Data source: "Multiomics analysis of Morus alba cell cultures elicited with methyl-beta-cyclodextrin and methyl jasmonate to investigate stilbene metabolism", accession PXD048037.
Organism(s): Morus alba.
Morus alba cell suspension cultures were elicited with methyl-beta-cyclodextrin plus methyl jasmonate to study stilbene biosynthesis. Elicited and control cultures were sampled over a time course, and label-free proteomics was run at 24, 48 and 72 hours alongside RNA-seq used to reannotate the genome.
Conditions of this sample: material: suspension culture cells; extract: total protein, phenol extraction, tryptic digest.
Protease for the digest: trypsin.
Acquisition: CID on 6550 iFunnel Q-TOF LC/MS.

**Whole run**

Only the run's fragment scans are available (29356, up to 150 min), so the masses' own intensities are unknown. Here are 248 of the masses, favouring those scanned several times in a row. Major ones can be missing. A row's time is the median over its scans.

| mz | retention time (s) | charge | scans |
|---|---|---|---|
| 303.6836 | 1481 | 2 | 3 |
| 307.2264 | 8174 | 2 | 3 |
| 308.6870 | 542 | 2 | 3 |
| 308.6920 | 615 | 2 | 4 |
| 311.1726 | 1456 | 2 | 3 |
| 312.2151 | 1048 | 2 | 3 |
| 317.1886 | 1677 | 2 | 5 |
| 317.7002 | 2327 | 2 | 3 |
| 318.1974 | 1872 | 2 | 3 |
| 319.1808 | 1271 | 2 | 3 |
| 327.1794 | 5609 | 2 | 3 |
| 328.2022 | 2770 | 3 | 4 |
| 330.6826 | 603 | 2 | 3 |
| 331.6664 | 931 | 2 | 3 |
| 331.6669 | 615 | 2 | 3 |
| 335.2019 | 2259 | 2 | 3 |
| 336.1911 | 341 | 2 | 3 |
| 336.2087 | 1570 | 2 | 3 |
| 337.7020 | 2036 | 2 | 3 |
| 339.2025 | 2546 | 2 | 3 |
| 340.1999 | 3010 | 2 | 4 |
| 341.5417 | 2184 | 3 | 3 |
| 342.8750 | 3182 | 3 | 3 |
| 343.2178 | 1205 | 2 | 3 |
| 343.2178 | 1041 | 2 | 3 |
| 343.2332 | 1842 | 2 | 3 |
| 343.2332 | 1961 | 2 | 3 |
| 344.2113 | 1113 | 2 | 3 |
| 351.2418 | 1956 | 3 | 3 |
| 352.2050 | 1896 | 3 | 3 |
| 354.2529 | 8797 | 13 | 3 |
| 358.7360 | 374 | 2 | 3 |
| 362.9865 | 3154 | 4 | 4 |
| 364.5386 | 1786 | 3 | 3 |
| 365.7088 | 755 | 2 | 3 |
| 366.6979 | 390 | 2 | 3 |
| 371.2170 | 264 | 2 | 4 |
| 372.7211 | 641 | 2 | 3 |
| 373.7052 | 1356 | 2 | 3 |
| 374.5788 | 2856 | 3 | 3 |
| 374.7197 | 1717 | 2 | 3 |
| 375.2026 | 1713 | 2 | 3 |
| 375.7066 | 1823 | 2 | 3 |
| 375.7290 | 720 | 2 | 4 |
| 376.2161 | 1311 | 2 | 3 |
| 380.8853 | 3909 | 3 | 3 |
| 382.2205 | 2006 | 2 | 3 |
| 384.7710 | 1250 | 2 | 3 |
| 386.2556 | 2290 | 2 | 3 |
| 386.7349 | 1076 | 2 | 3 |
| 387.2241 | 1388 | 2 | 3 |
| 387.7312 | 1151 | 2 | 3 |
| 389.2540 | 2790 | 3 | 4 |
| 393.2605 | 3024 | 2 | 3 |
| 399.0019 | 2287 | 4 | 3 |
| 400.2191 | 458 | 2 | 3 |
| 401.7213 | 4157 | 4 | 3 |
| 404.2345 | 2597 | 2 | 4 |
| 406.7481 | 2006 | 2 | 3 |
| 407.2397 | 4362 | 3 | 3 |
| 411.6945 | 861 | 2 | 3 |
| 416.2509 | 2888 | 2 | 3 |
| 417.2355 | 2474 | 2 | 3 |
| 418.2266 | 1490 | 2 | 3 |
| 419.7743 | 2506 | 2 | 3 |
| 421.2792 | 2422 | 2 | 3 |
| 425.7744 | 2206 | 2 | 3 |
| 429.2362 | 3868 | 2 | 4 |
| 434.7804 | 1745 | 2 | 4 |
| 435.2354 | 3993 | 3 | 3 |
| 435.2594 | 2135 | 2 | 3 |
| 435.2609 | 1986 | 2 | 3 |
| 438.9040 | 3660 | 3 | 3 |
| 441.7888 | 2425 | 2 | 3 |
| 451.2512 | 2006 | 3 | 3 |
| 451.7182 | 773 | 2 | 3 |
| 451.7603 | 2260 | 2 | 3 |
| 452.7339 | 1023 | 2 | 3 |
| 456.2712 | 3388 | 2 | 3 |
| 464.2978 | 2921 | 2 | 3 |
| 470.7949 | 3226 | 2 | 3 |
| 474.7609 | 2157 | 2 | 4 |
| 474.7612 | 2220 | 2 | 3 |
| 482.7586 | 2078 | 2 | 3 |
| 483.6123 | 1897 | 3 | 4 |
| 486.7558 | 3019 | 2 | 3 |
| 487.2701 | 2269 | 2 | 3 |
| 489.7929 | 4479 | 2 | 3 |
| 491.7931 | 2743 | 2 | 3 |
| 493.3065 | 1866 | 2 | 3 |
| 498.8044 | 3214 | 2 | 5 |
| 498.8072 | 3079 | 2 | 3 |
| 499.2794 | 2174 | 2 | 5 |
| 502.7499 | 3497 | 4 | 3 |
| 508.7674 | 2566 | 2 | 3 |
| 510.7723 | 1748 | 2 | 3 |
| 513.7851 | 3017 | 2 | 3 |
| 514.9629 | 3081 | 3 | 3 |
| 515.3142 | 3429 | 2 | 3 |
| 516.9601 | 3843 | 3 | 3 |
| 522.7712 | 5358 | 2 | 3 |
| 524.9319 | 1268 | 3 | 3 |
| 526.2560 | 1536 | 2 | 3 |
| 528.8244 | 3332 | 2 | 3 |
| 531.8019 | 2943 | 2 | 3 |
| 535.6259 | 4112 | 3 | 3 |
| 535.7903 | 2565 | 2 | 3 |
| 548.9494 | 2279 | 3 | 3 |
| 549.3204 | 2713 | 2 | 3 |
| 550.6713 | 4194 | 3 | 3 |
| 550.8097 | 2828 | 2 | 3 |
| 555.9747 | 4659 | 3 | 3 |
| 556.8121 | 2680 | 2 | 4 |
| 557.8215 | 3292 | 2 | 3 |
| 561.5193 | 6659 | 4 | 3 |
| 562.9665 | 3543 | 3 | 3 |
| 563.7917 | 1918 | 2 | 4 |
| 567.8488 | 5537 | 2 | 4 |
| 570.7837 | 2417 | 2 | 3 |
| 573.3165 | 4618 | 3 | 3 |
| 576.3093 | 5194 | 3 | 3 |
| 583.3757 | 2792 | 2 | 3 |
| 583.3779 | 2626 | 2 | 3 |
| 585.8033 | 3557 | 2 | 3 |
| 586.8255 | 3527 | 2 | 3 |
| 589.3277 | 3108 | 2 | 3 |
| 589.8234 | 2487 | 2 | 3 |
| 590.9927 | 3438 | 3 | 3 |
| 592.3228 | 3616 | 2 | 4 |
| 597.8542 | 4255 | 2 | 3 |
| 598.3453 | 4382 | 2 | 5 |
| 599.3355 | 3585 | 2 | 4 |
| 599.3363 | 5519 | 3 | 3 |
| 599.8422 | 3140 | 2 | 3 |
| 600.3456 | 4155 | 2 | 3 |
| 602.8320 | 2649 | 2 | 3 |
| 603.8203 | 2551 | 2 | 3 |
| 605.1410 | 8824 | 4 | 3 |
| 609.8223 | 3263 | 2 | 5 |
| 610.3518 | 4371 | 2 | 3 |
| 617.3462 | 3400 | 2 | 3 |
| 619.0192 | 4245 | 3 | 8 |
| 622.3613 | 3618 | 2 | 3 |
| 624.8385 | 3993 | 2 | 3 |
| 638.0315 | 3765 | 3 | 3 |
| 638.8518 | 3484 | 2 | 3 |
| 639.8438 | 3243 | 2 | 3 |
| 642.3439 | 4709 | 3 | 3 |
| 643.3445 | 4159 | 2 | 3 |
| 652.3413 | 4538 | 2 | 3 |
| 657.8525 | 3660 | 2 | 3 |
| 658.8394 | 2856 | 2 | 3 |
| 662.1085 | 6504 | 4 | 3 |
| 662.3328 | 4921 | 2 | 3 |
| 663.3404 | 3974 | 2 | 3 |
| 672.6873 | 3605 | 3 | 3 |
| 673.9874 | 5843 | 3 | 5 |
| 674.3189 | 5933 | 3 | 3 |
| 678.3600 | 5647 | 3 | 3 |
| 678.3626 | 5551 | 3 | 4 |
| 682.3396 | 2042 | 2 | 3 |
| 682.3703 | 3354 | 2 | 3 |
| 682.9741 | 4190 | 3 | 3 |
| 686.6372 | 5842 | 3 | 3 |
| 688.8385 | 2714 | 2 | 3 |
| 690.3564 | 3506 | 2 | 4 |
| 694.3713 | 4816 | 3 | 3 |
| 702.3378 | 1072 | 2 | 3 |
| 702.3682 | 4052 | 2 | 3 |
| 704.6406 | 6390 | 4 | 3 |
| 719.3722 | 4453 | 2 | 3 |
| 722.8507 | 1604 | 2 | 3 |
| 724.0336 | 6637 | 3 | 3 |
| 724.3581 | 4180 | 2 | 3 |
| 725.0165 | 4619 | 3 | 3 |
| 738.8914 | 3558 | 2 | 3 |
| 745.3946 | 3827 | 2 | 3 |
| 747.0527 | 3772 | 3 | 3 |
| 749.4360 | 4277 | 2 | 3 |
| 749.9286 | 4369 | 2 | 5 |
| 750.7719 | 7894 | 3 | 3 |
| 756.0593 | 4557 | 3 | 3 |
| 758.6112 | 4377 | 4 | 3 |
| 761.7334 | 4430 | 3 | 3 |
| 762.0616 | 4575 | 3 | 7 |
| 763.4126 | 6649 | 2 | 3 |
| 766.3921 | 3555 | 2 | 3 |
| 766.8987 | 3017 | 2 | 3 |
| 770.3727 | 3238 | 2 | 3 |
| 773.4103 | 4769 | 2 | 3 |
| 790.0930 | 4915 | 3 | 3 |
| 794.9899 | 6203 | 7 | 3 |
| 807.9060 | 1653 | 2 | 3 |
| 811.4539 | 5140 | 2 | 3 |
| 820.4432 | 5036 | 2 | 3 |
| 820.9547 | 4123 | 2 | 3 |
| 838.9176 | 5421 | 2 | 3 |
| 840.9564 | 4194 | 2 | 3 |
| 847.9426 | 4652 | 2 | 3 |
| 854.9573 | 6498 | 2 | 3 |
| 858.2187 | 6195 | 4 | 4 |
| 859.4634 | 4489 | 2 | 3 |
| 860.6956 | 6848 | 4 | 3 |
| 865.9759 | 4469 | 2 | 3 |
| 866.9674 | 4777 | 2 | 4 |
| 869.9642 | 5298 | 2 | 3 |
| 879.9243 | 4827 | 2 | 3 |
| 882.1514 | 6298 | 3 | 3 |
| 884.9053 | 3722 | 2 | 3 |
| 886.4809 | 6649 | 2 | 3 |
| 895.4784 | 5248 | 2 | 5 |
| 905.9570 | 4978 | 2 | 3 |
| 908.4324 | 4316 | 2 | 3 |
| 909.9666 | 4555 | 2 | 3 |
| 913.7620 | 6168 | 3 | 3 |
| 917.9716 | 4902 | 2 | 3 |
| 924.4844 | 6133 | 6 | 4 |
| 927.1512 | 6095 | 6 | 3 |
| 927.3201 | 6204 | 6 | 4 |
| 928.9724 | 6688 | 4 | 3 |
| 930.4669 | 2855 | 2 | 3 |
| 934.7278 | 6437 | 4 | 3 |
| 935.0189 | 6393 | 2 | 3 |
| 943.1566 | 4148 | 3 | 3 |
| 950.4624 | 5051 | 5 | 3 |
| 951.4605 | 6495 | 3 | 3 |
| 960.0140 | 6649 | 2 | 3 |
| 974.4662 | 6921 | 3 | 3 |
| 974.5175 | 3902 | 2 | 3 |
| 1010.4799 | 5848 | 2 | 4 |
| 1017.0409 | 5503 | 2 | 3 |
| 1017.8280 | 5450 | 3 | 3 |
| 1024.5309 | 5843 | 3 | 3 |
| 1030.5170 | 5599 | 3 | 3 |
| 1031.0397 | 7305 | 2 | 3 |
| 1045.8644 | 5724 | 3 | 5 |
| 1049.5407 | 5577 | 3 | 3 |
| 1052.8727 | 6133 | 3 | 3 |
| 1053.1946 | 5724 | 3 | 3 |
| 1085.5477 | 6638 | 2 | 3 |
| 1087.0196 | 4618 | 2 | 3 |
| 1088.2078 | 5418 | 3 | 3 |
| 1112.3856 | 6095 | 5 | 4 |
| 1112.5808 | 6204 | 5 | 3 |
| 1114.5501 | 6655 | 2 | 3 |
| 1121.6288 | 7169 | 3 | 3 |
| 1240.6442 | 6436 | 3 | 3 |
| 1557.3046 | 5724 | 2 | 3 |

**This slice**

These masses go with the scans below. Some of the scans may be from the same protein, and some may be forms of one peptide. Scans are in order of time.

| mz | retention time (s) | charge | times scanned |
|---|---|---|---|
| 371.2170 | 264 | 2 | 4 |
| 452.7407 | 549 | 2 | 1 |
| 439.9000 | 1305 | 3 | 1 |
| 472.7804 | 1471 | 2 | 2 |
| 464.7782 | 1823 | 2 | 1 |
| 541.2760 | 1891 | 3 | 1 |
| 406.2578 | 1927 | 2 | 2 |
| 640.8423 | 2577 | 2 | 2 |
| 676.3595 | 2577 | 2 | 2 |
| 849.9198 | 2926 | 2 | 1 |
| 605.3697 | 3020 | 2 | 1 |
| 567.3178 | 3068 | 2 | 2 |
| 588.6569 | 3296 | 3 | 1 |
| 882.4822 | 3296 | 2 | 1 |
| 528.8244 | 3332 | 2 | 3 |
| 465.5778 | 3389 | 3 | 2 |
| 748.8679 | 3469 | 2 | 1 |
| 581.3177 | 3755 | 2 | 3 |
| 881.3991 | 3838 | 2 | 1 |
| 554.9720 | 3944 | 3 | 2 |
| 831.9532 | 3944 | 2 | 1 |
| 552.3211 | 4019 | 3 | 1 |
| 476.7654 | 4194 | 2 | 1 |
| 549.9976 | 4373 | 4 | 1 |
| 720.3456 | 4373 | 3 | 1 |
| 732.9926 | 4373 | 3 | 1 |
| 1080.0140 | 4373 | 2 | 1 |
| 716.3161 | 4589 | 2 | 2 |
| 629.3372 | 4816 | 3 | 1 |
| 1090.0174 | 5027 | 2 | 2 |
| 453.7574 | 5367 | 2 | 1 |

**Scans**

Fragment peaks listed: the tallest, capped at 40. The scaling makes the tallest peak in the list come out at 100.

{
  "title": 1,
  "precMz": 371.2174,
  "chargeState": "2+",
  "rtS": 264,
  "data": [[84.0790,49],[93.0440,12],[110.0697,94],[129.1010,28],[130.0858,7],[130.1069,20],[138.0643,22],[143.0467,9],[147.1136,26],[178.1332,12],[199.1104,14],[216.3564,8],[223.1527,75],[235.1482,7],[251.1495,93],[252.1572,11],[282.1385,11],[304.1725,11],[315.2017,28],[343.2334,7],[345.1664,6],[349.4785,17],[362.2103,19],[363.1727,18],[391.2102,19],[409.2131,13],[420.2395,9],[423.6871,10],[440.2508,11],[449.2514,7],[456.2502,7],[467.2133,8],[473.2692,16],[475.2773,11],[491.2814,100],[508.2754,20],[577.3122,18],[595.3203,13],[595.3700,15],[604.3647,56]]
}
Annotation:
y1 147.1136
y4 420.2395
y5 491.2814
y6 604.3647
b2 251.1495
b4 409.2131
b6 595.3203
y1-18 129.1010
y1-17 130.0858
y3-18 315.2017
y5-18 473.2692
b3-18 304.1725
b4-18 391.2102
b6-18 577.3122
a2 223.1527
precursor-18(2+) 362.2103
immonium H 110.0697
Top candidate: HIASVSK, high
Source protein: Glyceraldehyde-3-phosphate dehydrogenase (L484_006727, W9RTC6, Morus notabilis)

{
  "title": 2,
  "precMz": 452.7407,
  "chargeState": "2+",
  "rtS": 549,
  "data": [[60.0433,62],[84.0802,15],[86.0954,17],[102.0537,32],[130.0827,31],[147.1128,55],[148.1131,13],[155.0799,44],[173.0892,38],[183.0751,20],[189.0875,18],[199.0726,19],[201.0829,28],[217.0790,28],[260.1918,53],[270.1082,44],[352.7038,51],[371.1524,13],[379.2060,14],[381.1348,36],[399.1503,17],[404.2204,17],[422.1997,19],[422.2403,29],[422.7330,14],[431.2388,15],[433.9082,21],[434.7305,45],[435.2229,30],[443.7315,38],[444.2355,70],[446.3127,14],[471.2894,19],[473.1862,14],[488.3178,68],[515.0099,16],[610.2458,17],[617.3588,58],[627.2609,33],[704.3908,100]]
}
Annotation:
y1 147.1128
y2 260.1918
y4 488.3178
y5 617.3588
y6 704.3908
y6(2+) 352.7038
y4-17 471.2894
b2-18 183.0751
b3-18 270.1082
b4-18 399.1503
b6-18 627.2609
a1 102.0537
a2 173.0892
precursor-18(2+) 443.7315
int SE-28 189.0875
int SE-18 199.0726
int SE 217.0790
immonium S 60.0433
immonium K-17 84.0802
immonium L/I 86.0954
Top candidate: EASEGK(+43.01)LK, fairly high
Source protein: Glyceraldehyde-3-phosphate dehydrogenase (L484_006727, W9RTC6, Morus notabilis)

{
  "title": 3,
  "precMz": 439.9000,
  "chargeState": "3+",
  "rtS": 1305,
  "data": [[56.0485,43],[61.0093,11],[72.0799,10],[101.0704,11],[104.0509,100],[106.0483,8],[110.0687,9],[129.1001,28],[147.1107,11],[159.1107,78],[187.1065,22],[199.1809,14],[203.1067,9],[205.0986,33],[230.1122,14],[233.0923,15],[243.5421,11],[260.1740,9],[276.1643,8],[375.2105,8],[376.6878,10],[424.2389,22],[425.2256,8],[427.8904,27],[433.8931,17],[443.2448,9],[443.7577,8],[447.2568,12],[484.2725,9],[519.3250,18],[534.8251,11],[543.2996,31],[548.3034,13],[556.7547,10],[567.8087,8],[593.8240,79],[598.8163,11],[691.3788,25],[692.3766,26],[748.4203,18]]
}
Annotation:
y1 147.1107
y4 447.2568
y5 548.3034
y7 748.4203
y8(2+) 443.2448
y10(2+) 543.2996
y11(2+) 593.8240
b2 233.0923
b7-18(2+) 376.6878
a2 205.0986
precursor-18(3+) 433.8931
int TQ 230.1122
immonium V 72.0799
immonium Q 101.0704
immonium M 104.0509
immonium H 110.0687
Top candidate: MTTVHSITATQK, high
Source protein: Glyceraldehyde-3-phosphate dehydrogenase (L484_006727, W9RTC6, Morus notabilis)

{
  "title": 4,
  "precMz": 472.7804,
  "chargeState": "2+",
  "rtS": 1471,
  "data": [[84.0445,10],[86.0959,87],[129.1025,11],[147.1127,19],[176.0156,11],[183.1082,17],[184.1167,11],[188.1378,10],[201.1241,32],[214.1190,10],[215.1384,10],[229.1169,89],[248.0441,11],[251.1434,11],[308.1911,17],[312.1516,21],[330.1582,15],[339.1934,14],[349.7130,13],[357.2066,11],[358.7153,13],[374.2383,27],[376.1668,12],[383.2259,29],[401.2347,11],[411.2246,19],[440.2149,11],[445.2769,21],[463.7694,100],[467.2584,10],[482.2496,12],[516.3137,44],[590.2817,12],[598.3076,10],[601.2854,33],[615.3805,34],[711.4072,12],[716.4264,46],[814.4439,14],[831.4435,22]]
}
Annotation:
y1 147.1127
y3 374.2383
y4 445.2769
y5 516.3137
y6 615.3805
y6(2+) 308.1911
y7 716.4264
y7(2+) 358.7153
y8 831.4435
b2 229.1169
y1-18 129.1025
y3-17 357.2066
y7-18(2+) 349.7130
y8-17 814.4439
b3-18 312.1516
b4-18 411.2246
a2 201.1241
precursor-18(2+) 463.7694
immonium Q-17 84.0445
immonium L/I 86.0959
Top candidate: LDTVAAQVK, fairly high
Source protein: Succinate dehydrogenase subunit 6 (L484_017143, W9QTG2, Morus notabilis)

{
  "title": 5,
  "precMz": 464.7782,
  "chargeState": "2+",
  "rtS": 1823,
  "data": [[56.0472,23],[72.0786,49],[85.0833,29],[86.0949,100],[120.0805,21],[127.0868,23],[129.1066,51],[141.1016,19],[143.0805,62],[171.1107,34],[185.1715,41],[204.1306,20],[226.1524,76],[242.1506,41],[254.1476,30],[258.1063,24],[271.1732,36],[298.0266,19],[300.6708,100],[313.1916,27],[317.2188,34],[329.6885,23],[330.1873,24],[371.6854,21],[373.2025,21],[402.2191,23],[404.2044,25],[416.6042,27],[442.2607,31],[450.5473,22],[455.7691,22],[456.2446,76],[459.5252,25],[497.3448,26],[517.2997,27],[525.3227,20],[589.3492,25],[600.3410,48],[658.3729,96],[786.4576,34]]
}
Annotation:
y4 517.2997
b2 171.1107
b3 242.1506
precursor-18(2+) 455.7691
immonium V 72.0786
immonium L/I 86.0949
Top candidate: LGAVALQEK, low
Source protein: Uncharacterized protein (L484_002709, W9R7C3, Morus notabilis), if the peptide is right

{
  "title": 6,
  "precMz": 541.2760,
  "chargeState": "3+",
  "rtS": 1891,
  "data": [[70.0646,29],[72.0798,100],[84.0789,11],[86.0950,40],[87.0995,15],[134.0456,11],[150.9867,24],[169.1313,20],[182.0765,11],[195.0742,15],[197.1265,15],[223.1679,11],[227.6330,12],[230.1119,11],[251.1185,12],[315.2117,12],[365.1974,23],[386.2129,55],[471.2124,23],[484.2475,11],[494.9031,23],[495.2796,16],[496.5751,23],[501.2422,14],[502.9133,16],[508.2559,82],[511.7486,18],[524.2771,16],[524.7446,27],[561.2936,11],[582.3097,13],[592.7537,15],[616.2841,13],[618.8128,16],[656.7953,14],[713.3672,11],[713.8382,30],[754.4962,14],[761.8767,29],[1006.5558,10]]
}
Annotation:
y3 386.2129
y4 501.2422
y8(2+) 471.2124
y10(2+) 592.7537
y13(2+) 761.8767
y13(3+) 508.2559
b2 197.1265
b9 1006.5558
b10(2+) 561.2936
b11(2+) 618.8128
a2 169.1313
immonium P 70.0646
immonium V 72.0798
immonium L/I 86.0950
Top candidate: VPLKDQPDLDDPNR, high
Source protein: C2 domain-containing protein (L484_026371, W9QXX3, Morus notabilis)

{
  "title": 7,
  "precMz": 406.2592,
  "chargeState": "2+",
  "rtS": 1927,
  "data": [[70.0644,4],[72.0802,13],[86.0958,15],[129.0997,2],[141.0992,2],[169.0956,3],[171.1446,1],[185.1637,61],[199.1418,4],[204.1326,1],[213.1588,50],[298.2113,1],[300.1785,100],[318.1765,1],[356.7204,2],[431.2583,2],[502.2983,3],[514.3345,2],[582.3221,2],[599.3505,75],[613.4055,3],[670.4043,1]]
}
Annotation:
y2 204.1326
y3 318.1765
y4 431.2583
y5 502.2983
y6 599.3505
y6(2+) 300.1785
y7(2+) 356.7204
b2 213.1588
y6-17 582.3221
a2 185.1637
int PA 169.0956
immonium P 70.0644
immonium V 72.0802
immonium L/I 86.0958
Top candidate: VLPALNGK, fairly high
Source protein: Glyceraldehyde-3-phosphate dehydrogenase (L484_006727, W9RTC6, Morus notabilis)

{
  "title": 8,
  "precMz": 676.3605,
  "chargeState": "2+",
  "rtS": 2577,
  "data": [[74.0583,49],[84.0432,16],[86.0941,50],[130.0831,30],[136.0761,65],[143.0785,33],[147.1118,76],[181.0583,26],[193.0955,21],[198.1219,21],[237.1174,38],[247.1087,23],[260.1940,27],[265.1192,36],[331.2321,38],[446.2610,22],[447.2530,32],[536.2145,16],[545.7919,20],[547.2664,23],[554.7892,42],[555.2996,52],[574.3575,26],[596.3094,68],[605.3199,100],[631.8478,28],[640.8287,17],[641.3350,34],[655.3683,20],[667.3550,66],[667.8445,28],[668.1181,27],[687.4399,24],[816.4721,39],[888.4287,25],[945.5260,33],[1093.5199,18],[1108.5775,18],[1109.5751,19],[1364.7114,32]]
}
Annotation:
y1 147.1118
y2 260.1940
y3 331.2321
y4 446.2610
y5 574.3575
y6 687.4399
y7 816.4721
y8 945.5260
y9 1108.5775
y9(2+) 554.7892
y10(2+) 605.3199
y11(2+) 640.8287
b2 143.0785
y1-17 130.0831
y9-18(2+) 545.7919
y10-18(2+) 596.3094
b8-18 888.4287
precursor-18(2+) 667.3550
precursor-17(2+) 667.8445
immonium T 74.0583
immonium E-18 84.0432
immonium L/I 86.0941
immonium Y 136.0761
y9+i 1109.5751
Top candidate: AATYEEIKDAIK, high
Source protein: Glyceraldehyde-3-phosphate dehydrogenase (L484_006727, W9RTC6, Morus notabilis)

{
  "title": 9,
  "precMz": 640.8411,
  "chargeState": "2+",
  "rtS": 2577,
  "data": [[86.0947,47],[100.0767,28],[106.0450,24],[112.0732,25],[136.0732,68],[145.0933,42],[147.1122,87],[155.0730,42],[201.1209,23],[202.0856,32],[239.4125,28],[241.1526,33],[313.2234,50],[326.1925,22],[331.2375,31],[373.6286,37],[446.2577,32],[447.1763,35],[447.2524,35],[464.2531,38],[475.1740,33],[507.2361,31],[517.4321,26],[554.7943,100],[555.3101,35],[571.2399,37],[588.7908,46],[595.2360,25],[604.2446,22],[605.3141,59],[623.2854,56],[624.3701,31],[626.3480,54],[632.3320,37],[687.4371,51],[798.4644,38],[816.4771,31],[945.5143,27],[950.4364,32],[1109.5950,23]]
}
Compared with scan 8, the neutral mass is about 71.04 Da lighter. Shared peaks include scan 8's y1, y3, y4, y6, y7, y8, y9(2+) and y10(2+).
Annotation:
y1 147.1122
y3 331.2375
y4 446.2577
y6 687.4371
y7 816.4771
y8 945.5143
y9(2+) 554.7943
y10(2+) 605.3141
b8 950.4364
y3-18 313.2234
y7-18 798.4644
y8-18(2+) 464.2531
b4-18 447.1763
a2 145.0933
precursor-17(2+) 632.3320
immonium L/I 86.0947
immonium Y 136.0732
Top candidate: ATYEEIKDAIK, high
Source protein: Glyceraldehyde-3-phosphate dehydrogenase (L484_006727, W9RTC6, Morus notabilis)

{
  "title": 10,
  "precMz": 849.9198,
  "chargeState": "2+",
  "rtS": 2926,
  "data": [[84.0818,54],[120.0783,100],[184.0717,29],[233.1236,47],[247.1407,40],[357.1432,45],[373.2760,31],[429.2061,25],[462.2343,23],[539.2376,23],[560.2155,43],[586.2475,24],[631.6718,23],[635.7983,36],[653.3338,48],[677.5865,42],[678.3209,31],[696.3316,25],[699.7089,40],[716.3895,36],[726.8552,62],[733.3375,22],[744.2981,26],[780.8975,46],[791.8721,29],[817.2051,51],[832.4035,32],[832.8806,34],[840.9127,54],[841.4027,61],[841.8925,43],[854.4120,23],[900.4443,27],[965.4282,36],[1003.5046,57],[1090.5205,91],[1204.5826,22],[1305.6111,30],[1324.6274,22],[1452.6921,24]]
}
Annotation:
y7 716.3895
y10 1003.5046
y11 1090.5205
y12 1204.5826
y13 1305.6111
y14 1452.6921
y14(2+) 726.8552
b2 247.1407
b6 696.3316
b8 854.4120
y15-17(2+) 791.8721
b6-18 678.3209
b9-18 965.4282
precursor-18(2+) 840.9127
precursor-17(2+) 841.4027
immonium K-17 84.0818
immonium F 120.0783
Top candidate: VFFTNSGTEANEAAIK, fairly high
Source protein: acetylornithine transaminase (L484_016256, W9R2Z0, Morus notabilis)

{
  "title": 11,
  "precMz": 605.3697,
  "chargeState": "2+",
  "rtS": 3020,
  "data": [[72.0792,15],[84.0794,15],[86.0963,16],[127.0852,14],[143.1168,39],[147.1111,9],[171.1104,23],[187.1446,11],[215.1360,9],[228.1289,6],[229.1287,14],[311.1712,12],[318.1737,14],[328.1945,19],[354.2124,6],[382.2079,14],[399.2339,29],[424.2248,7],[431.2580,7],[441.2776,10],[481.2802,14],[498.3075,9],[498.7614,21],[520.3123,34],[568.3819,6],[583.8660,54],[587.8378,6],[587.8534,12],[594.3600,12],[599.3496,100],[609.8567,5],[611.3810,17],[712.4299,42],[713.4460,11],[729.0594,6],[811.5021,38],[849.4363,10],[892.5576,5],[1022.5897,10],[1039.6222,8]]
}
Annotation: no ion series assigned
Top candidate: no peptide assigned

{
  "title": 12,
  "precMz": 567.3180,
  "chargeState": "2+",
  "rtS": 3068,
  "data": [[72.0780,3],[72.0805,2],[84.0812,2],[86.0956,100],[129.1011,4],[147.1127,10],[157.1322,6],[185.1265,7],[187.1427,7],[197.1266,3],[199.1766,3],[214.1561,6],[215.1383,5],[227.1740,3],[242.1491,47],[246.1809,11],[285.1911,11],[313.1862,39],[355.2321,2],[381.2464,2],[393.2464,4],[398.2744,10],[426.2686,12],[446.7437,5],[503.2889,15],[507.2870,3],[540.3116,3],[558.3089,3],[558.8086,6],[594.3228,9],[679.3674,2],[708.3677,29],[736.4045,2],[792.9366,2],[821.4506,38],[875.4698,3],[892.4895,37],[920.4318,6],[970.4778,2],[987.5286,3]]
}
Annotation:
y1 147.1127
y2 246.1809
y3 393.2464
y4 507.2870
y5 594.3228
y6 708.3677
y7 821.4506
y8 892.4895
y8(2+) 446.7437
y9(2+) 503.2889
b3 242.1491
b4 313.1862
b5 426.2686
b6 540.3116
b10 987.5286
y1-18 129.1011
y8-17 875.4698
a3 214.1561
a4 285.1911
a5 398.2744
precursor-18(2+) 558.3089
precursor-17(2+) 558.8086
int IA-28 157.1322
int IA 185.1265
int GIAL 355.2321
immonium V 72.0805
immonium K-17 84.0812
immonium L/I 86.0956
Top candidate: AGIALNSNFVK, high
Source protein: Glyceraldehyde-3-phosphate dehydrogenase (L484_006727, W9RTC6, Morus notabilis)

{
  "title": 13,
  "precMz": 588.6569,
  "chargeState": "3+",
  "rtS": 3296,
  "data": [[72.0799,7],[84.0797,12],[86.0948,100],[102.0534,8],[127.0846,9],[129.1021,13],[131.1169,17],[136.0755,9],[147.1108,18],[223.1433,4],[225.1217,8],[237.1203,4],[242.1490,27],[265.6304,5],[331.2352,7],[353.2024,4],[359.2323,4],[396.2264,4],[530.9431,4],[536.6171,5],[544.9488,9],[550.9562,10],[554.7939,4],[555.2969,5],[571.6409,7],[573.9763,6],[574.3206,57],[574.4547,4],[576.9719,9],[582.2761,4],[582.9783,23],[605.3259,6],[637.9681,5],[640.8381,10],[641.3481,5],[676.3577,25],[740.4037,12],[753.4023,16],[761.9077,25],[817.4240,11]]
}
Against scan 8, the neutral mass is about 412.24 Da heavier. The peaks in common include scan 8's y1, y3, y9(2+), y10(2+) and y11(2+).
Annotation:
y1 147.1108
y3 331.2352
y9(2+) 554.7939
y10(2+) 605.3259
y11(2+) 640.8381
y12(2+) 676.3577
y13(2+) 761.9077
y14(3+) 550.9562
b2 242.1490
y1-18 129.1021
y13-17(2+) 753.4023
y14-17(2+) 817.4240
b2-17 225.1217
b3-17 396.2264
precursor-17(3+) 582.9783
immonium K-17 84.0797
immonium L/I 86.0948
immonium E 102.0534
immonium Y 136.0755
y9(2+)+i 555.2969
Top candidate: IQK(+43.01)AATYEEIKDAIK, fairly high
Source protein: Glyceraldehyde-3-phosphate dehydrogenase (L484_006727, W9RTC6, Morus notabilis)

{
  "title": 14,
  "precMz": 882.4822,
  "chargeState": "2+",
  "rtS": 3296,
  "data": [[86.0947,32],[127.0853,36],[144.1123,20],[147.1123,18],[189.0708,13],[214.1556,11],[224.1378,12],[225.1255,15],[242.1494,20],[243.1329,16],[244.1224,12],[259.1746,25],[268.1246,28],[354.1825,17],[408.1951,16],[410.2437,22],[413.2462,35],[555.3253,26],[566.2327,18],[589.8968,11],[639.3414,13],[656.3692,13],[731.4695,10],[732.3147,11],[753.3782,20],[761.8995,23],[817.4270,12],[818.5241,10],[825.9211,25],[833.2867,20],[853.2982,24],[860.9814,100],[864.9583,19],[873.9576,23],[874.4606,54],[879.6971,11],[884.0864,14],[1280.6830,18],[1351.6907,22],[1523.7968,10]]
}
Annotation:
y1 147.1123
y11 1280.6830
y12 1351.6907
y13(2+) 761.8995
b2 242.1494
b3 413.2462
b5 555.3253
b6 656.3692
y14-17(2+) 817.4270
b2-18 224.1378
b2-17 225.1255
b6-17 639.3414
a2 214.1556
precursor-17(2+) 873.9576
immonium L/I 86.0947
Top candidate: IQK(+43.01)AATYEEIKDAIK, low
Source protein: Glyceraldehyde-3-phosphate dehydrogenase (L484_006727, W9RTC6, Morus notabilis), if the peptide is right

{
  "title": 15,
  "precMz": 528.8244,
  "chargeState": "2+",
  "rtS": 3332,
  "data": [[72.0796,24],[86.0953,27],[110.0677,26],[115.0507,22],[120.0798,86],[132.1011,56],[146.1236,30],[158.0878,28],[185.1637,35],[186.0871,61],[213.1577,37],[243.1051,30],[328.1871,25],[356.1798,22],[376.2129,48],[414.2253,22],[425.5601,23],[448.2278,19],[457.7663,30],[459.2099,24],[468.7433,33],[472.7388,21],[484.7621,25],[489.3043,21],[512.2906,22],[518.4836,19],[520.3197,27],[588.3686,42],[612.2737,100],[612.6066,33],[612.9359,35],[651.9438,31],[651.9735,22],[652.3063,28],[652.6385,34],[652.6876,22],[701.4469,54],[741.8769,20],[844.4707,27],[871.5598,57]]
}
Annotation:
y4 376.2129
y5 489.3043
y6 588.3686
y7 701.4469
y9 871.5598
b2 186.0871
b3 243.1051
precursor-17(2+) 520.3197
immonium V 72.0796
immonium L/I 86.0953
Top candidate: NAGLLVLTAGK, high
Source protein: acetylornithine transaminase (L484_016256, W9R2Z0, Morus notabilis)

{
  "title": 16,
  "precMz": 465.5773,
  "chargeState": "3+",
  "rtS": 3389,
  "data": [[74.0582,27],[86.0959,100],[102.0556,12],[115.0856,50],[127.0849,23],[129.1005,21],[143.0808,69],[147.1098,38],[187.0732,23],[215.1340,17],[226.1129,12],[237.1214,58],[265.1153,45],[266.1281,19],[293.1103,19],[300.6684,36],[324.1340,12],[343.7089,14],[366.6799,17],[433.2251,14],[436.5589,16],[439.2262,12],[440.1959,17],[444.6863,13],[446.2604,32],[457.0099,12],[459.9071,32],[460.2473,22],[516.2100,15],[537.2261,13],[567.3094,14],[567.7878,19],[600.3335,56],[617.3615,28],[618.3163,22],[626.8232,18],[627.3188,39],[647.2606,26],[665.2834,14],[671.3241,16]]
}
Annotation:
y4 446.2604
y5 617.3615
y10(2+) 626.8232
b2 143.0808
b6 665.2834
y1-18 129.1005
y5-17 600.3335
y5-17(2+) 300.6684
y9-17(2+) 567.7878
y10-17(2+) 618.3163
b6-18 647.2606
a2 115.0856
int DA 187.0732
int YE 293.1103
immonium L/I 86.0959
immonium E 102.0556
Top candidate: AATYEEIK(+43.01)DAIK, low
Source protein: Glyceraldehyde-3-phosphate dehydrogenase (L484_006727, W9RTC6, Morus notabilis), if the peptide is right

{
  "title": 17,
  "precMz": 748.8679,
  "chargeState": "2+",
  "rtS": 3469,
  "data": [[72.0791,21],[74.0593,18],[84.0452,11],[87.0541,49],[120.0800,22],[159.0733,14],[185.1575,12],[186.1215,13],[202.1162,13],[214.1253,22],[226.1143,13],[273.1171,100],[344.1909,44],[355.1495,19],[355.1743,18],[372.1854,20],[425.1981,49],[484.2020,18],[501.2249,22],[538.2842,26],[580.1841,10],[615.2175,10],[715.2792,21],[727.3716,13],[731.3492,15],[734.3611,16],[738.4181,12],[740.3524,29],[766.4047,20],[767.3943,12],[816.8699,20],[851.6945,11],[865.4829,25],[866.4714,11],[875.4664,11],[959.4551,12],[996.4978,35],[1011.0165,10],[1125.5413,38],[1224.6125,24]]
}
Annotation:
y3 425.1981
y4 538.2842
y6 766.4047
y7 865.4829
y8 996.4978
y9 1125.5413
y10 1224.6125
b2 159.0733
b3 273.1171
b4 372.1854
b5 501.2249
b7 731.3492
b9 959.4551
b5-17 484.2020
a1 74.0593
a4 344.1909
precursor-17(2+) 740.3524
immonium V 72.0791
immonium E-18 84.0452
immonium N 87.0541
Top candidate: TGNVEMVEVIYDK, high
Source protein: 29 kDa ribonucleoprotein B (L484_024380, W9S7Q1, Morus notabilis)

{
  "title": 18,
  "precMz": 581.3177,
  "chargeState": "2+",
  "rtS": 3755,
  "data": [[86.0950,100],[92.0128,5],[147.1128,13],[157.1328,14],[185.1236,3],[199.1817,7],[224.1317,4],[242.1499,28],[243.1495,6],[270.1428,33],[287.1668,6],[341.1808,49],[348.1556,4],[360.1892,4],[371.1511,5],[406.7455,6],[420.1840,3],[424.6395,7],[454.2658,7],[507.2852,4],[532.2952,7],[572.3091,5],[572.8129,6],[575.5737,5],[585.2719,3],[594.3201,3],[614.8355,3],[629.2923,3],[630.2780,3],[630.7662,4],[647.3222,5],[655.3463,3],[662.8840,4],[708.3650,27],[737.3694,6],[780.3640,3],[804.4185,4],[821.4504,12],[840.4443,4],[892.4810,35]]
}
Against scan 12, this peptide measures about 28.00 Da heavier. Recurring here: scan 12's y1, y4, y5, y6, y7 and y8. Moved by the same mass: scan 12's b3 to 270.1428, b4 to 341.1808, b5 to 454.2658.
Annotation:
y1 147.1128
y4 507.2852
y5 594.3201
y6 708.3650
y7 821.4504
y8 892.4810
b3 270.1428
b4 341.1808
b5 454.2658
b7 655.3463
y7-17 804.4185
a3 242.1499
precursor-18(2+) 572.3091
precursor-17(2+) 572.8129
immonium L/I 86.0950
Top candidate: (+27.99)-AGIALNSNFVK, fairly high
Source protein: Glyceraldehyde-3-phosphate dehydrogenase (L484_006727, W9RTC6, Morus notabilis)

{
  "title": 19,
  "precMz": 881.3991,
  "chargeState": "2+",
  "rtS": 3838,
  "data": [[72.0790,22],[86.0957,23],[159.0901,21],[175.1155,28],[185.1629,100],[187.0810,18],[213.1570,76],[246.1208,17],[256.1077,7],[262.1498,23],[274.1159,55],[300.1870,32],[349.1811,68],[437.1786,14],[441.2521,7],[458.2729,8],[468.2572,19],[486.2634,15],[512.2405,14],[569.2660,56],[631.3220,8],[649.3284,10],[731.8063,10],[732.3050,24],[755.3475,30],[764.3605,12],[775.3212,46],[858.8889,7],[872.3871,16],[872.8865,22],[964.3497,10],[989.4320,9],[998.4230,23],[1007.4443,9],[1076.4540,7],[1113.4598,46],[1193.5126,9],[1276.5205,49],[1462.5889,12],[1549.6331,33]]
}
Annotation:
y1 175.1155
y2 262.1498
y3 349.1811
y4 512.2405
y5 569.2660
y6 755.3475
y8 998.4230
y9 1113.4598
y10 1276.5205
y11 1462.5889
y11(2+) 731.8063
y12 1549.6331
y12(2+) 775.3212
b2 213.1570
b3 300.1870
b4 486.2634
b5 649.3284
b6 764.3605
b8 1007.4443
b9 1193.5126
b4-18 468.2572
b5-18 631.3220
b8-18 989.4320
a2 185.1629
a4 458.2729
precursor-18(2+) 872.3871
precursor-17(2+) 872.8865
int SW-28 246.1208
int SW-18 256.1077
int SW 274.1159
int SWY 437.1786
immonium V 72.0790
immonium L/I 86.0957
immonium W 159.0901
Top candidate: LVSWYDNEWGYSSR, high
Source protein: Glyceraldehyde-3-phosphate dehydrogenase (L484_006727, W9RTC6, Morus notabilis)

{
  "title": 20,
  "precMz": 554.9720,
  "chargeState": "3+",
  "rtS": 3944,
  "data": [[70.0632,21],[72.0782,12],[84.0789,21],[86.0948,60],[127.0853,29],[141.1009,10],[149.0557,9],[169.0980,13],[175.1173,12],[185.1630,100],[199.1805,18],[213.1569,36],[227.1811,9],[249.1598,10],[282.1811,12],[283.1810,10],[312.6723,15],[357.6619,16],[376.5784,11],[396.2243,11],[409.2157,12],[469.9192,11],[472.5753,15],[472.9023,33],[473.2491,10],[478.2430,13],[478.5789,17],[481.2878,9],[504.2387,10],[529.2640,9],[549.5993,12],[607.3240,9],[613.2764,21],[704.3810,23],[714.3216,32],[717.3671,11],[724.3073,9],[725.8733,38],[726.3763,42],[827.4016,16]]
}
Annotation:
y1 175.1173
y3 409.2157
y5 613.2764
y6 714.3216
y6(2+) 357.6619
y7 827.4016
y13(2+) 725.8733
b2 213.1569
y13-17(2+) 717.3671
a2 185.1630
int LPA 282.1811
immonium P 70.0632
immonium V 72.0782
immonium L/I 86.0948
y13(2+)+i 726.3763
Top candidate: VLPALNGK(+43.01)LTGM(+15.99)SFR, very low
Source protein: Glyceraldehyde-3-phosphate dehydrogenase (L484_006727, W9RTC6, Morus notabilis), if the peptide is right

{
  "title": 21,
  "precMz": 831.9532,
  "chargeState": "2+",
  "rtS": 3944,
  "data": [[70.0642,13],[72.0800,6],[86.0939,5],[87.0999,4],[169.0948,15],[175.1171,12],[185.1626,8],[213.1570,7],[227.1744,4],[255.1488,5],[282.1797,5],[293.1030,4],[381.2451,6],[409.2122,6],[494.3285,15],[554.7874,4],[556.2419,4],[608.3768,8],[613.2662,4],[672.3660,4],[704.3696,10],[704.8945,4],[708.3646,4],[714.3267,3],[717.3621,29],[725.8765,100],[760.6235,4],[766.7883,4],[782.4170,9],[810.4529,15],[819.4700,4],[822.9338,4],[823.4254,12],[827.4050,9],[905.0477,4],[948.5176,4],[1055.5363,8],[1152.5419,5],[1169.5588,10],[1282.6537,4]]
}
Against scan 7, this peptide measures about 851.39 Da heavier. The peaks in common include that scan's b2. Shifted by that mass, divided by the ion's charge: that scan's y2 to 1055.5363 (y9 here), y3 to 1169.5588 (y10 here), y4 to 1282.6537 (y11 here), y6(2+) to 725.8765 (y13(2+) here), y7(2+) to 782.4170 (y14(2+) here).
Annotation:
y1 175.1171
y3 409.2122
y4 556.2419
y5 613.2662
y6 714.3267
y7 827.4050
y9 1055.5363
y10 1169.5588
y11 1282.6537
y13(2+) 725.8765
y14(2+) 782.4170
b2 213.1570
b4 381.2451
b5 494.3285
b6 608.3768
y10-17 1152.5419
y13-17(2+) 717.3621
b8-17 819.4700
a2 185.1626
precursor-18(2+) 822.9338
precursor-17(2+) 823.4254
int PA 169.0948
int LPA 282.1797
immonium P 70.0642
immonium V 72.0800
immonium L/I 86.0939
Top candidate: VLPALNGK(+43.01)LTGM(+15.99)SFR, fairly high
Source protein: Glyceraldehyde-3-phosphate dehydrogenase (L484_006727, W9RTC6, Morus notabilis)

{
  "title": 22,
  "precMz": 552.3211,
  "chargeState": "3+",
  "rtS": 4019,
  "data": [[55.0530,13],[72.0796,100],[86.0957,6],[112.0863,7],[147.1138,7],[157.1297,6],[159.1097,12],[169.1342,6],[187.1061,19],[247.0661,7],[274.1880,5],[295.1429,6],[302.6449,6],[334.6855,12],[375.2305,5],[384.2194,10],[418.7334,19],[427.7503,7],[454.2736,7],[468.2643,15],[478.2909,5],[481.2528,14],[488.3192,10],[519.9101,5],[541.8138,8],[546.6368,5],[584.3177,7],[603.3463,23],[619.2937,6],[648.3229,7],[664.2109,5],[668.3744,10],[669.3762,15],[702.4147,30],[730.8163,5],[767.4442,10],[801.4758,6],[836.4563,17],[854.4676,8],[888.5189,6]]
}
Annotation:
y2 274.1880
y3 375.2305
y4 488.3192
y5 603.3463
y6 702.4147
y7 801.4758
y8 888.5189
b4 454.2736
b6 668.3744
b6(2+) 334.6855
b7 767.4442
b7(2+) 384.2194
b8 854.4676
b11(2+) 584.3177
b8-18 836.4563
b8-18(2+) 418.7334
b9-18(2+) 468.2643
precursor-17(3+) 546.6368
int VS 187.1061
immonium V 72.0796
immonium L/I 86.0957
immonium R-17 112.0863
Top candidate: RVPTVDVSVVDLTVR, high
Source protein: Glyceraldehyde-3-phosphate dehydrogenase (L484_006727, W9RTC6, Morus notabilis)

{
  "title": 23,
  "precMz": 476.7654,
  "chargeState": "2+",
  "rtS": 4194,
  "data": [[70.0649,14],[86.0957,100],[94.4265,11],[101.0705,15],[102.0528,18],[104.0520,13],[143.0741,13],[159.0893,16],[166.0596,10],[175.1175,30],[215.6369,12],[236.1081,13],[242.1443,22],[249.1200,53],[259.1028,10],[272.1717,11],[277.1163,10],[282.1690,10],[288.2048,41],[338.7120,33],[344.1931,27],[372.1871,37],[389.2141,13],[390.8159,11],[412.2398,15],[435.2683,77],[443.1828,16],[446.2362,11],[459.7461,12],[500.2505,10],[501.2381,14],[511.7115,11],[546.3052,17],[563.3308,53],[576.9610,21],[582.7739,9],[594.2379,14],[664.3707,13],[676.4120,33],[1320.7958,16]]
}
Annotation:
y1 175.1175
y2 288.2048
y3 435.2683
y4 563.3308
y4(2+) 282.1690
y5 676.4120
y5(2+) 338.7120
y6(2+) 412.2398
b2 277.1163
y4-17 546.3052
b2-18 259.1028
b3-18 372.1871
b4-18 500.2505
b4-17 501.2381
a2 249.1200
int FLQ 389.2141
immonium L/I 86.0957
immonium Q 101.0705
Top candidate: EFLQFLR, high
Source protein: acetylornithine transaminase (L484_016256, W9R2Z0, Morus notabilis)

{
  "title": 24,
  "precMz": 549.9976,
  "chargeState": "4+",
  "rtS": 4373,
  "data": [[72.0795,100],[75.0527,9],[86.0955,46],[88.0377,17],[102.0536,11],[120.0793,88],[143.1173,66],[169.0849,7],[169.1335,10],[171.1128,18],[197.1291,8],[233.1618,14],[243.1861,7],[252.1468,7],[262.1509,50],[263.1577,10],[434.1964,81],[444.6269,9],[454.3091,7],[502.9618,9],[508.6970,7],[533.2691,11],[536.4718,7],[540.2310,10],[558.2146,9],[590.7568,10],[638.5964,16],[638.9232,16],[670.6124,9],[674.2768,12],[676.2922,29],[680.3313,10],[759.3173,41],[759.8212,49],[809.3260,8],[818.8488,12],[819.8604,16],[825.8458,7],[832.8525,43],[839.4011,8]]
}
Annotation:
y2 262.1509
y4 434.1964
y5 533.2691
y6 680.3313
b2 171.1128
a2 143.1173
immonium V 72.0795
immonium L/I 86.0955
immonium E 102.0536
immonium F 120.0793
Top candidate: GILGYTEEDVVSTDFVGDSR + a calcium ion in place of two protons (+37.947 Da) (site open), low
Source protein: Glyceraldehyde-3-phosphate dehydrogenase (L484_006727, W9RTC6, Morus notabilis), if the peptide is right

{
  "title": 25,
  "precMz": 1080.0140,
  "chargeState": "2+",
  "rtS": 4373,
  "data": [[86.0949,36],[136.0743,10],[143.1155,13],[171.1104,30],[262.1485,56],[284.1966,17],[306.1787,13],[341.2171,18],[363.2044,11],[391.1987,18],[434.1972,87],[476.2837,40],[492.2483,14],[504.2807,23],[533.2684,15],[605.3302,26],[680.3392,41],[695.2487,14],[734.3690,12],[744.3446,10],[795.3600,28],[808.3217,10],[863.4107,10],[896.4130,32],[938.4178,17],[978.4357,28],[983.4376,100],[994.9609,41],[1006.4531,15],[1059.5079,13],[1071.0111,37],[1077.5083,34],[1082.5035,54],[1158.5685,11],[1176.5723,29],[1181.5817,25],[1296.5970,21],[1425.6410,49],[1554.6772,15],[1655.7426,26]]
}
Annotation:
y2 262.1485
y4 434.1972
y5 533.2684
y6 680.3392
y7 795.3600
y8 896.4130
y9 983.4376
y10 1082.5035
y11 1181.5817
y12 1296.5970
y13 1425.6410
y14 1554.6772
y15 1655.7426
y17(2+) 938.4178
y18(2+) 994.9609
b2 171.1104
b3 284.1966
b4 341.2171
b5 504.2807
b6 605.3302
b7 734.3690
b8 863.4107
b9 978.4357
b10 1077.5083
b11 1176.5723
b10-18 1059.5079
b11-18 1158.5685
a2 143.1155
a5 476.2837
precursor-18(2+) 1071.0111
immonium L/I 86.0949
immonium Y 136.0743
Top candidate: GILGYTEEDVVSTDFVGDSR, high
Source protein: Glyceraldehyde-3-phosphate dehydrogenase (L484_006727, W9RTC6, Morus notabilis)

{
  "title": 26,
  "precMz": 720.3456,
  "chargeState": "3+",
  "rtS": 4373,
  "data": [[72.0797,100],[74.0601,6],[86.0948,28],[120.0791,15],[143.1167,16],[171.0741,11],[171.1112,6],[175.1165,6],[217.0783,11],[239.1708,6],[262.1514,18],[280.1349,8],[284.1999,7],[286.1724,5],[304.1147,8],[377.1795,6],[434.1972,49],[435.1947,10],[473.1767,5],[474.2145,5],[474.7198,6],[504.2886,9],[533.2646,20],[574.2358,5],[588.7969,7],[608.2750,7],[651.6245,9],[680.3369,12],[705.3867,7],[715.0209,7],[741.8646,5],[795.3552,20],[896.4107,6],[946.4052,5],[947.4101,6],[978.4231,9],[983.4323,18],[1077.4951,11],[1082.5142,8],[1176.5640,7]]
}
Same neutral mass as scan 25, in a different charge state and at about the same time. Shared peaks include scan 25's y2, y4, y5, y6, y7, y8, y9 and y10.
Annotation:
y1 175.1165
y2 262.1514
y3 377.1795
y4 434.1972
y5 533.2646
y6 680.3369
y7 795.3552
y8 896.4107
y9 983.4323
y10 1082.5142
b2 171.1112
b3 284.1999
b5 504.2886
b9 978.4231
b10 1077.4951
b11 1176.5640
a2 143.1167
int VVS 286.1724
int STD 304.1147
immonium V 72.0797
immonium T 74.0601
immonium L/I 86.0948
immonium F 120.0791
Top candidate: GILGYTEEDVVSTDFVGDSR, high
Source protein: Glyceraldehyde-3-phosphate dehydrogenase (L484_006727, W9RTC6, Morus notabilis)

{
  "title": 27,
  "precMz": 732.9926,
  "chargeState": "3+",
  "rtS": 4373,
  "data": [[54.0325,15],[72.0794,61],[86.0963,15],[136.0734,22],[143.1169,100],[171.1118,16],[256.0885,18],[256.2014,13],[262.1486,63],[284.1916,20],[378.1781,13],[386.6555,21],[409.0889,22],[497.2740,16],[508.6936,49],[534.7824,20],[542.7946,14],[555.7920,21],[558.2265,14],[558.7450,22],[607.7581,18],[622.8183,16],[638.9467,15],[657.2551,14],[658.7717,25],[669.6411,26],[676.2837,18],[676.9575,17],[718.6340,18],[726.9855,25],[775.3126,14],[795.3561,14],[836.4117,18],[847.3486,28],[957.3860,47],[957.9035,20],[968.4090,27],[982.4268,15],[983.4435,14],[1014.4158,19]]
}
Annotation:
y2 262.1486
y7 795.3561
y9 983.4435
y15(2+) 847.3486
y17(2+) 957.3860
y18(3+) 676.2837
b2 171.1118
b3 284.1916
a2 143.1169
a3 256.2014
precursor-18(3+) 726.9855
immonium V 72.0794
immonium L/I 86.0963
immonium Y 136.0734
Top candidate: GILGYTEEDVVSTDFVGDSR plus a calcium ion in place of two protons (+37.947 Da), site not determined, low
Source protein: Glyceraldehyde-3-phosphate dehydrogenase (L484_006727, W9RTC6, Morus notabilis), if the peptide is right

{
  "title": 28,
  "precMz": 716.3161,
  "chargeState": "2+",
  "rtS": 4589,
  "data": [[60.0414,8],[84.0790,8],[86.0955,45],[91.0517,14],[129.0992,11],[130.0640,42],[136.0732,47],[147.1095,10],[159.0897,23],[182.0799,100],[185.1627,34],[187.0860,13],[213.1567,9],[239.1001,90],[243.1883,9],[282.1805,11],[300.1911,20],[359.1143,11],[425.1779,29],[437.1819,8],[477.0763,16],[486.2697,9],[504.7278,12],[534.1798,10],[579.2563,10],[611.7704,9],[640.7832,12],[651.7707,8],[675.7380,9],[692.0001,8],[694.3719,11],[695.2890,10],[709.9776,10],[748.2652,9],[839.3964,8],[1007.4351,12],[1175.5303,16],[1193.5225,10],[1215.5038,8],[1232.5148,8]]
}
Against scan 19, this peptide measures about 330.17 Da lighter. The peaks in common include scan 19's b2, b3, b4, b8 and b9. Shifted by that mass: scan 19's y4 to 182.0799 (y1 here), y5 to 239.1001 (y2 here), y6 to 425.1779 (y3 here).
Annotation:
y1 182.0799
y2 239.1001
y3 425.1779
b2 213.1567
b3 300.1911
b4 486.2697
b8 1007.4351
b9 1193.5225
b3-18 282.1805
b9-18 1175.5303
b10-18 1232.5148
a2 185.1627
int DNE 359.1143
int SWY 437.1819
immonium L/I 86.0955
immonium Y 136.0732
immonium W 159.0897
Top candidate: LVSWYDNEWGY, high
Source protein: Glyceraldehyde-3-phosphate dehydrogenase (L484_006727, W9RTC6, Morus notabilis)

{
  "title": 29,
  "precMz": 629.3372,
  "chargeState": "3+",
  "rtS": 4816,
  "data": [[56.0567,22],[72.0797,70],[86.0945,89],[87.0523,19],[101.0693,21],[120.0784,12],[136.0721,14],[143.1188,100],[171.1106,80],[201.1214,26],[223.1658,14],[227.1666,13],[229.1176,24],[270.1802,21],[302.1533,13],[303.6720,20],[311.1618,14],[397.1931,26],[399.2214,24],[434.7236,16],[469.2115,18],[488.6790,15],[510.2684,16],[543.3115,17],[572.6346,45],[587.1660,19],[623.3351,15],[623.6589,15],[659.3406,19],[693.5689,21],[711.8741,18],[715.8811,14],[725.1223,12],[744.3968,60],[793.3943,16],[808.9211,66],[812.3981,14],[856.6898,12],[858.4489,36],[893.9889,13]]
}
Annotation:
y12(2+) 659.3406
y13(2+) 715.8811
y14(2+) 744.3968
y15(2+) 808.9211
y16(2+) 858.4489
y16(3+) 572.6346
b2 171.1106
b3 270.1802
b4 399.2214
y8-17(2+) 434.7236
a2 143.1188
precursor-18(3+) 623.3351
precursor-17(3+) 623.6589
int TV 201.1214
int VE 229.1176
int GLM 302.1533
immonium V 72.0797
immonium L/I 86.0945
immonium Q 101.0693
Top candidate: GIVEGLMTTVHSITATQK, medium
Source protein: Glyceraldehyde-3-phosphate dehydrogenase (L484_006727, W9RTC6, Morus notabilis), if the peptide is right

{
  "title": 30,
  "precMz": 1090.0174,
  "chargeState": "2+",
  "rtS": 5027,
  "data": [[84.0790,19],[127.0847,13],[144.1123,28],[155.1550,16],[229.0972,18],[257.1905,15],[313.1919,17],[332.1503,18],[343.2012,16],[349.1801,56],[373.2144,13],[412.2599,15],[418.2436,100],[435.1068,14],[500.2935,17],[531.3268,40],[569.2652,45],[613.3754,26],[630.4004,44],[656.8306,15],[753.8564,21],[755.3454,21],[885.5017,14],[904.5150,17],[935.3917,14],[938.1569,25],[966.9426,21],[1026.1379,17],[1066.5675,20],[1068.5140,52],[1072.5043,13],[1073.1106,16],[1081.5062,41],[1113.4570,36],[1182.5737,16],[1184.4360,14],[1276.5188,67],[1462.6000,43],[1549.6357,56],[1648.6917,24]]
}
Relative to scan 19, this peptide measures about 417.24 Da heavier. The peaks in common include that scan's y3, y5, y6, y9, y10, y11 and y12. Moved by the same mass: that scan's b2 to 630.4004 (b5 here), b5 to 1066.5675 (b8 here).
Annotation:
y3 349.1801
y5 569.2652
y6 755.3454
y9 1113.4570
y10 1276.5188
y11 1462.6000
y12 1549.6357
y13 1648.6917
y15(2+) 966.9426
b3 418.2436
b4 531.3268
b5 630.4004
b8 1066.5675
b7-18 885.5017
precursor-17(2+) 1081.5062
Top candidate: FVK(+43.01)LVSWYDNEWGYSSR, fairly high
Source protein: Glyceraldehyde-3-phosphate dehydrogenase (L484_006727, W9RTC6, Morus notabilis)

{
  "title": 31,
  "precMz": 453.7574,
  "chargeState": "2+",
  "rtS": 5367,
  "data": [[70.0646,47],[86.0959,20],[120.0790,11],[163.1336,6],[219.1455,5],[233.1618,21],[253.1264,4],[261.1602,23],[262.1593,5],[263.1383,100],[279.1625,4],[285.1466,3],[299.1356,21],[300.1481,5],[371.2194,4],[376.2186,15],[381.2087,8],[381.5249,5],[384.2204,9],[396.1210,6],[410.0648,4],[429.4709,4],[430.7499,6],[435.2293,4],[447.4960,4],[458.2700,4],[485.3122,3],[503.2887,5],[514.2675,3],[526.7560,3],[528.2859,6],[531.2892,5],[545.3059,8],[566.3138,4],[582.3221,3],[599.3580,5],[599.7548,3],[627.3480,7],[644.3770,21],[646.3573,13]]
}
Annotation:
y2 263.1383
y3 376.2186
y6 646.3573
b2 261.1602
b5 531.2892
b6 644.3770
b5-17 514.2675
b6-17 627.3480
a2 233.1618
immonium P 70.0646
immonium L/I 86.0959
immonium F 120.0790
Top candidate: LFVGNLPF, very low
Source protein: 29 kDa ribonucleoprotein B (L484_024380, W9S7Q1, Morus notabilis), if the peptide is right

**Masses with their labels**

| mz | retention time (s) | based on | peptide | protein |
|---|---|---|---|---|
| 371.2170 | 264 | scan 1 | HIASVSK | Glyceraldehyde-3-phosphate dehydrogenase (W9RTC6) |
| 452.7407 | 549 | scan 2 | EASEGK(+43.01)LK | Glyceraldehyde-3-phosphate dehydrogenase (W9RTC6) |
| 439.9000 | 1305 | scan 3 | MTTVHSITATQK | Glyceraldehyde-3-phosphate dehydrogenase (W9RTC6) |
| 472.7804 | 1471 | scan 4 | LDTVAAQVK | Succinate dehydrogenase subunit 6 (W9QTG2) |
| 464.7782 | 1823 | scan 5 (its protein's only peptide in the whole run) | LGAVALQEK (uncertain) | Uncharacterized protein (W9R7C3), if the peptide is right (rests on one peptide) |
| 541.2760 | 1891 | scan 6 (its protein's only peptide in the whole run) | VPLKDQPDLDDPNR | C2 domain-containing protein (W9QXX3) (rests on one peptide) |
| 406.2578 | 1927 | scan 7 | VLPALNGK | Glyceraldehyde-3-phosphate dehydrogenase (W9RTC6) |
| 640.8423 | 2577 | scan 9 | ATYEEIKDAIK | Glyceraldehyde-3-phosphate dehydrogenase (W9RTC6) |
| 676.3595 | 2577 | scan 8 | AATYEEIKDAIK | Glyceraldehyde-3-phosphate dehydrogenase (W9RTC6) |
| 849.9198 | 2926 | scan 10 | VFFTNSGTEANEAAIK | acetylornithine transaminase (W9R2Z0) |
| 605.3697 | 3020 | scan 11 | unassigned | - |
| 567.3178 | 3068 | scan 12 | AGIALNSNFVK | Glyceraldehyde-3-phosphate dehydrogenase (W9RTC6) |
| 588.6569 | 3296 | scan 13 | IQK(+43.01)AATYEEIKDAIK | Glyceraldehyde-3-phosphate dehydrogenase (W9RTC6) |
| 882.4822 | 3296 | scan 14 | IQK(+43.01)AATYEEIKDAIK (only a guess) | Glyceraldehyde-3-phosphate dehydrogenase (W9RTC6), if the peptide is right |
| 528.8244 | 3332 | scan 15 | NAGLLVLTAGK | acetylornithine transaminase (W9R2Z0) |
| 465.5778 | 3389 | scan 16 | AATYEEIK(+43.01)DAIK (only a guess) | Glyceraldehyde-3-phosphate dehydrogenase (W9RTC6), if the peptide is right |
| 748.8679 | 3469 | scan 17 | TGNVEMVEVIYDK | 29 kDa ribonucleoprotein B (W9S7Q1) |
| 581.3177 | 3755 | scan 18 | (+27.99)-AGIALNSNFVK | Glyceraldehyde-3-phosphate dehydrogenase (W9RTC6) |
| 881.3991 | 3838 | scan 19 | LVSWYDNEWGYSSR | Glyceraldehyde-3-phosphate dehydrogenase (W9RTC6) |
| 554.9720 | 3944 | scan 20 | VLPALNGK(+43.01)LTGM(+15.99)SFR (only a guess) | Glyceraldehyde-3-phosphate dehydrogenase (W9RTC6), if the peptide is right |
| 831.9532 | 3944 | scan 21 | VLPALNGK(+43.01)LTGM(+15.99)SFR | Glyceraldehyde-3-phosphate dehydrogenase (W9RTC6) |
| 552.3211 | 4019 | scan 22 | RVPTVDVSVVDLTVR | Glyceraldehyde-3-phosphate dehydrogenase (W9RTC6) |
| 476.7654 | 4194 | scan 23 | EFLQFLR | acetylornithine transaminase (W9R2Z0) |
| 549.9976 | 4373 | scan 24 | GILGYTEEDVVSTDFVGDSR, carrying a calcium ion in place of two protons (+37.947 Da) at an undetermined site (only a guess) | Glyceraldehyde-3-phosphate dehydrogenase (W9RTC6), if the peptide is right |
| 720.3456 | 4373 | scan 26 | GILGYTEEDVVSTDFVGDSR | Glyceraldehyde-3-phosphate dehydrogenase (W9RTC6) |
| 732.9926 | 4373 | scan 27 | GILGYTEEDVVSTDFVGDSR with a calcium ion in place of two protons (+37.947 Da) (unlocalised) (only a guess) | Glyceraldehyde-3-phosphate dehydrogenase (W9RTC6), if the peptide is right |
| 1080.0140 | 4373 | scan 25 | GILGYTEEDVVSTDFVGDSR | Glyceraldehyde-3-phosphate dehydrogenase (W9RTC6) |
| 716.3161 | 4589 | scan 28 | LVSWYDNEWGY | Glyceraldehyde-3-phosphate dehydrogenase (W9RTC6) |
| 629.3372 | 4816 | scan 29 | GIVEGLMTTVHSITATQK (uncertain) | Glyceraldehyde-3-phosphate dehydrogenase (W9RTC6), if the peptide is right |
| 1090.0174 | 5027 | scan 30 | FVK(+43.01)LVSWYDNEWGYSSR | Glyceraldehyde-3-phosphate dehydrogenase (W9RTC6) |
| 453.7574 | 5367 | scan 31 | LFVGNLPF (only a guess) | 29 kDa ribonucleoprotein B (W9S7Q1), if the peptide is right |

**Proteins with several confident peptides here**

- Scans 1, 2, 3, 7, 8, 9, 12, 13, 18, 19, 21, 22, 25, 26, 28 and 30: 14 peptides of Glyceraldehyde-3-phosphate dehydrogenase (L484_006727, W9RTC6, Morus notabilis). These scans cover residues 180-191, 225-296, 304-328 and 335-341 of its 341 residues. Scans 14, 16, 20, 24, 27 and 29 may belong here too.
- Scans 10, 15 and 23: 3 peptides of acetylornithine transaminase (L484_016256, W9R2Z0, Morus notabilis). These scans cover residues 140-155, 249-255 and 401-411 of its 448 residues.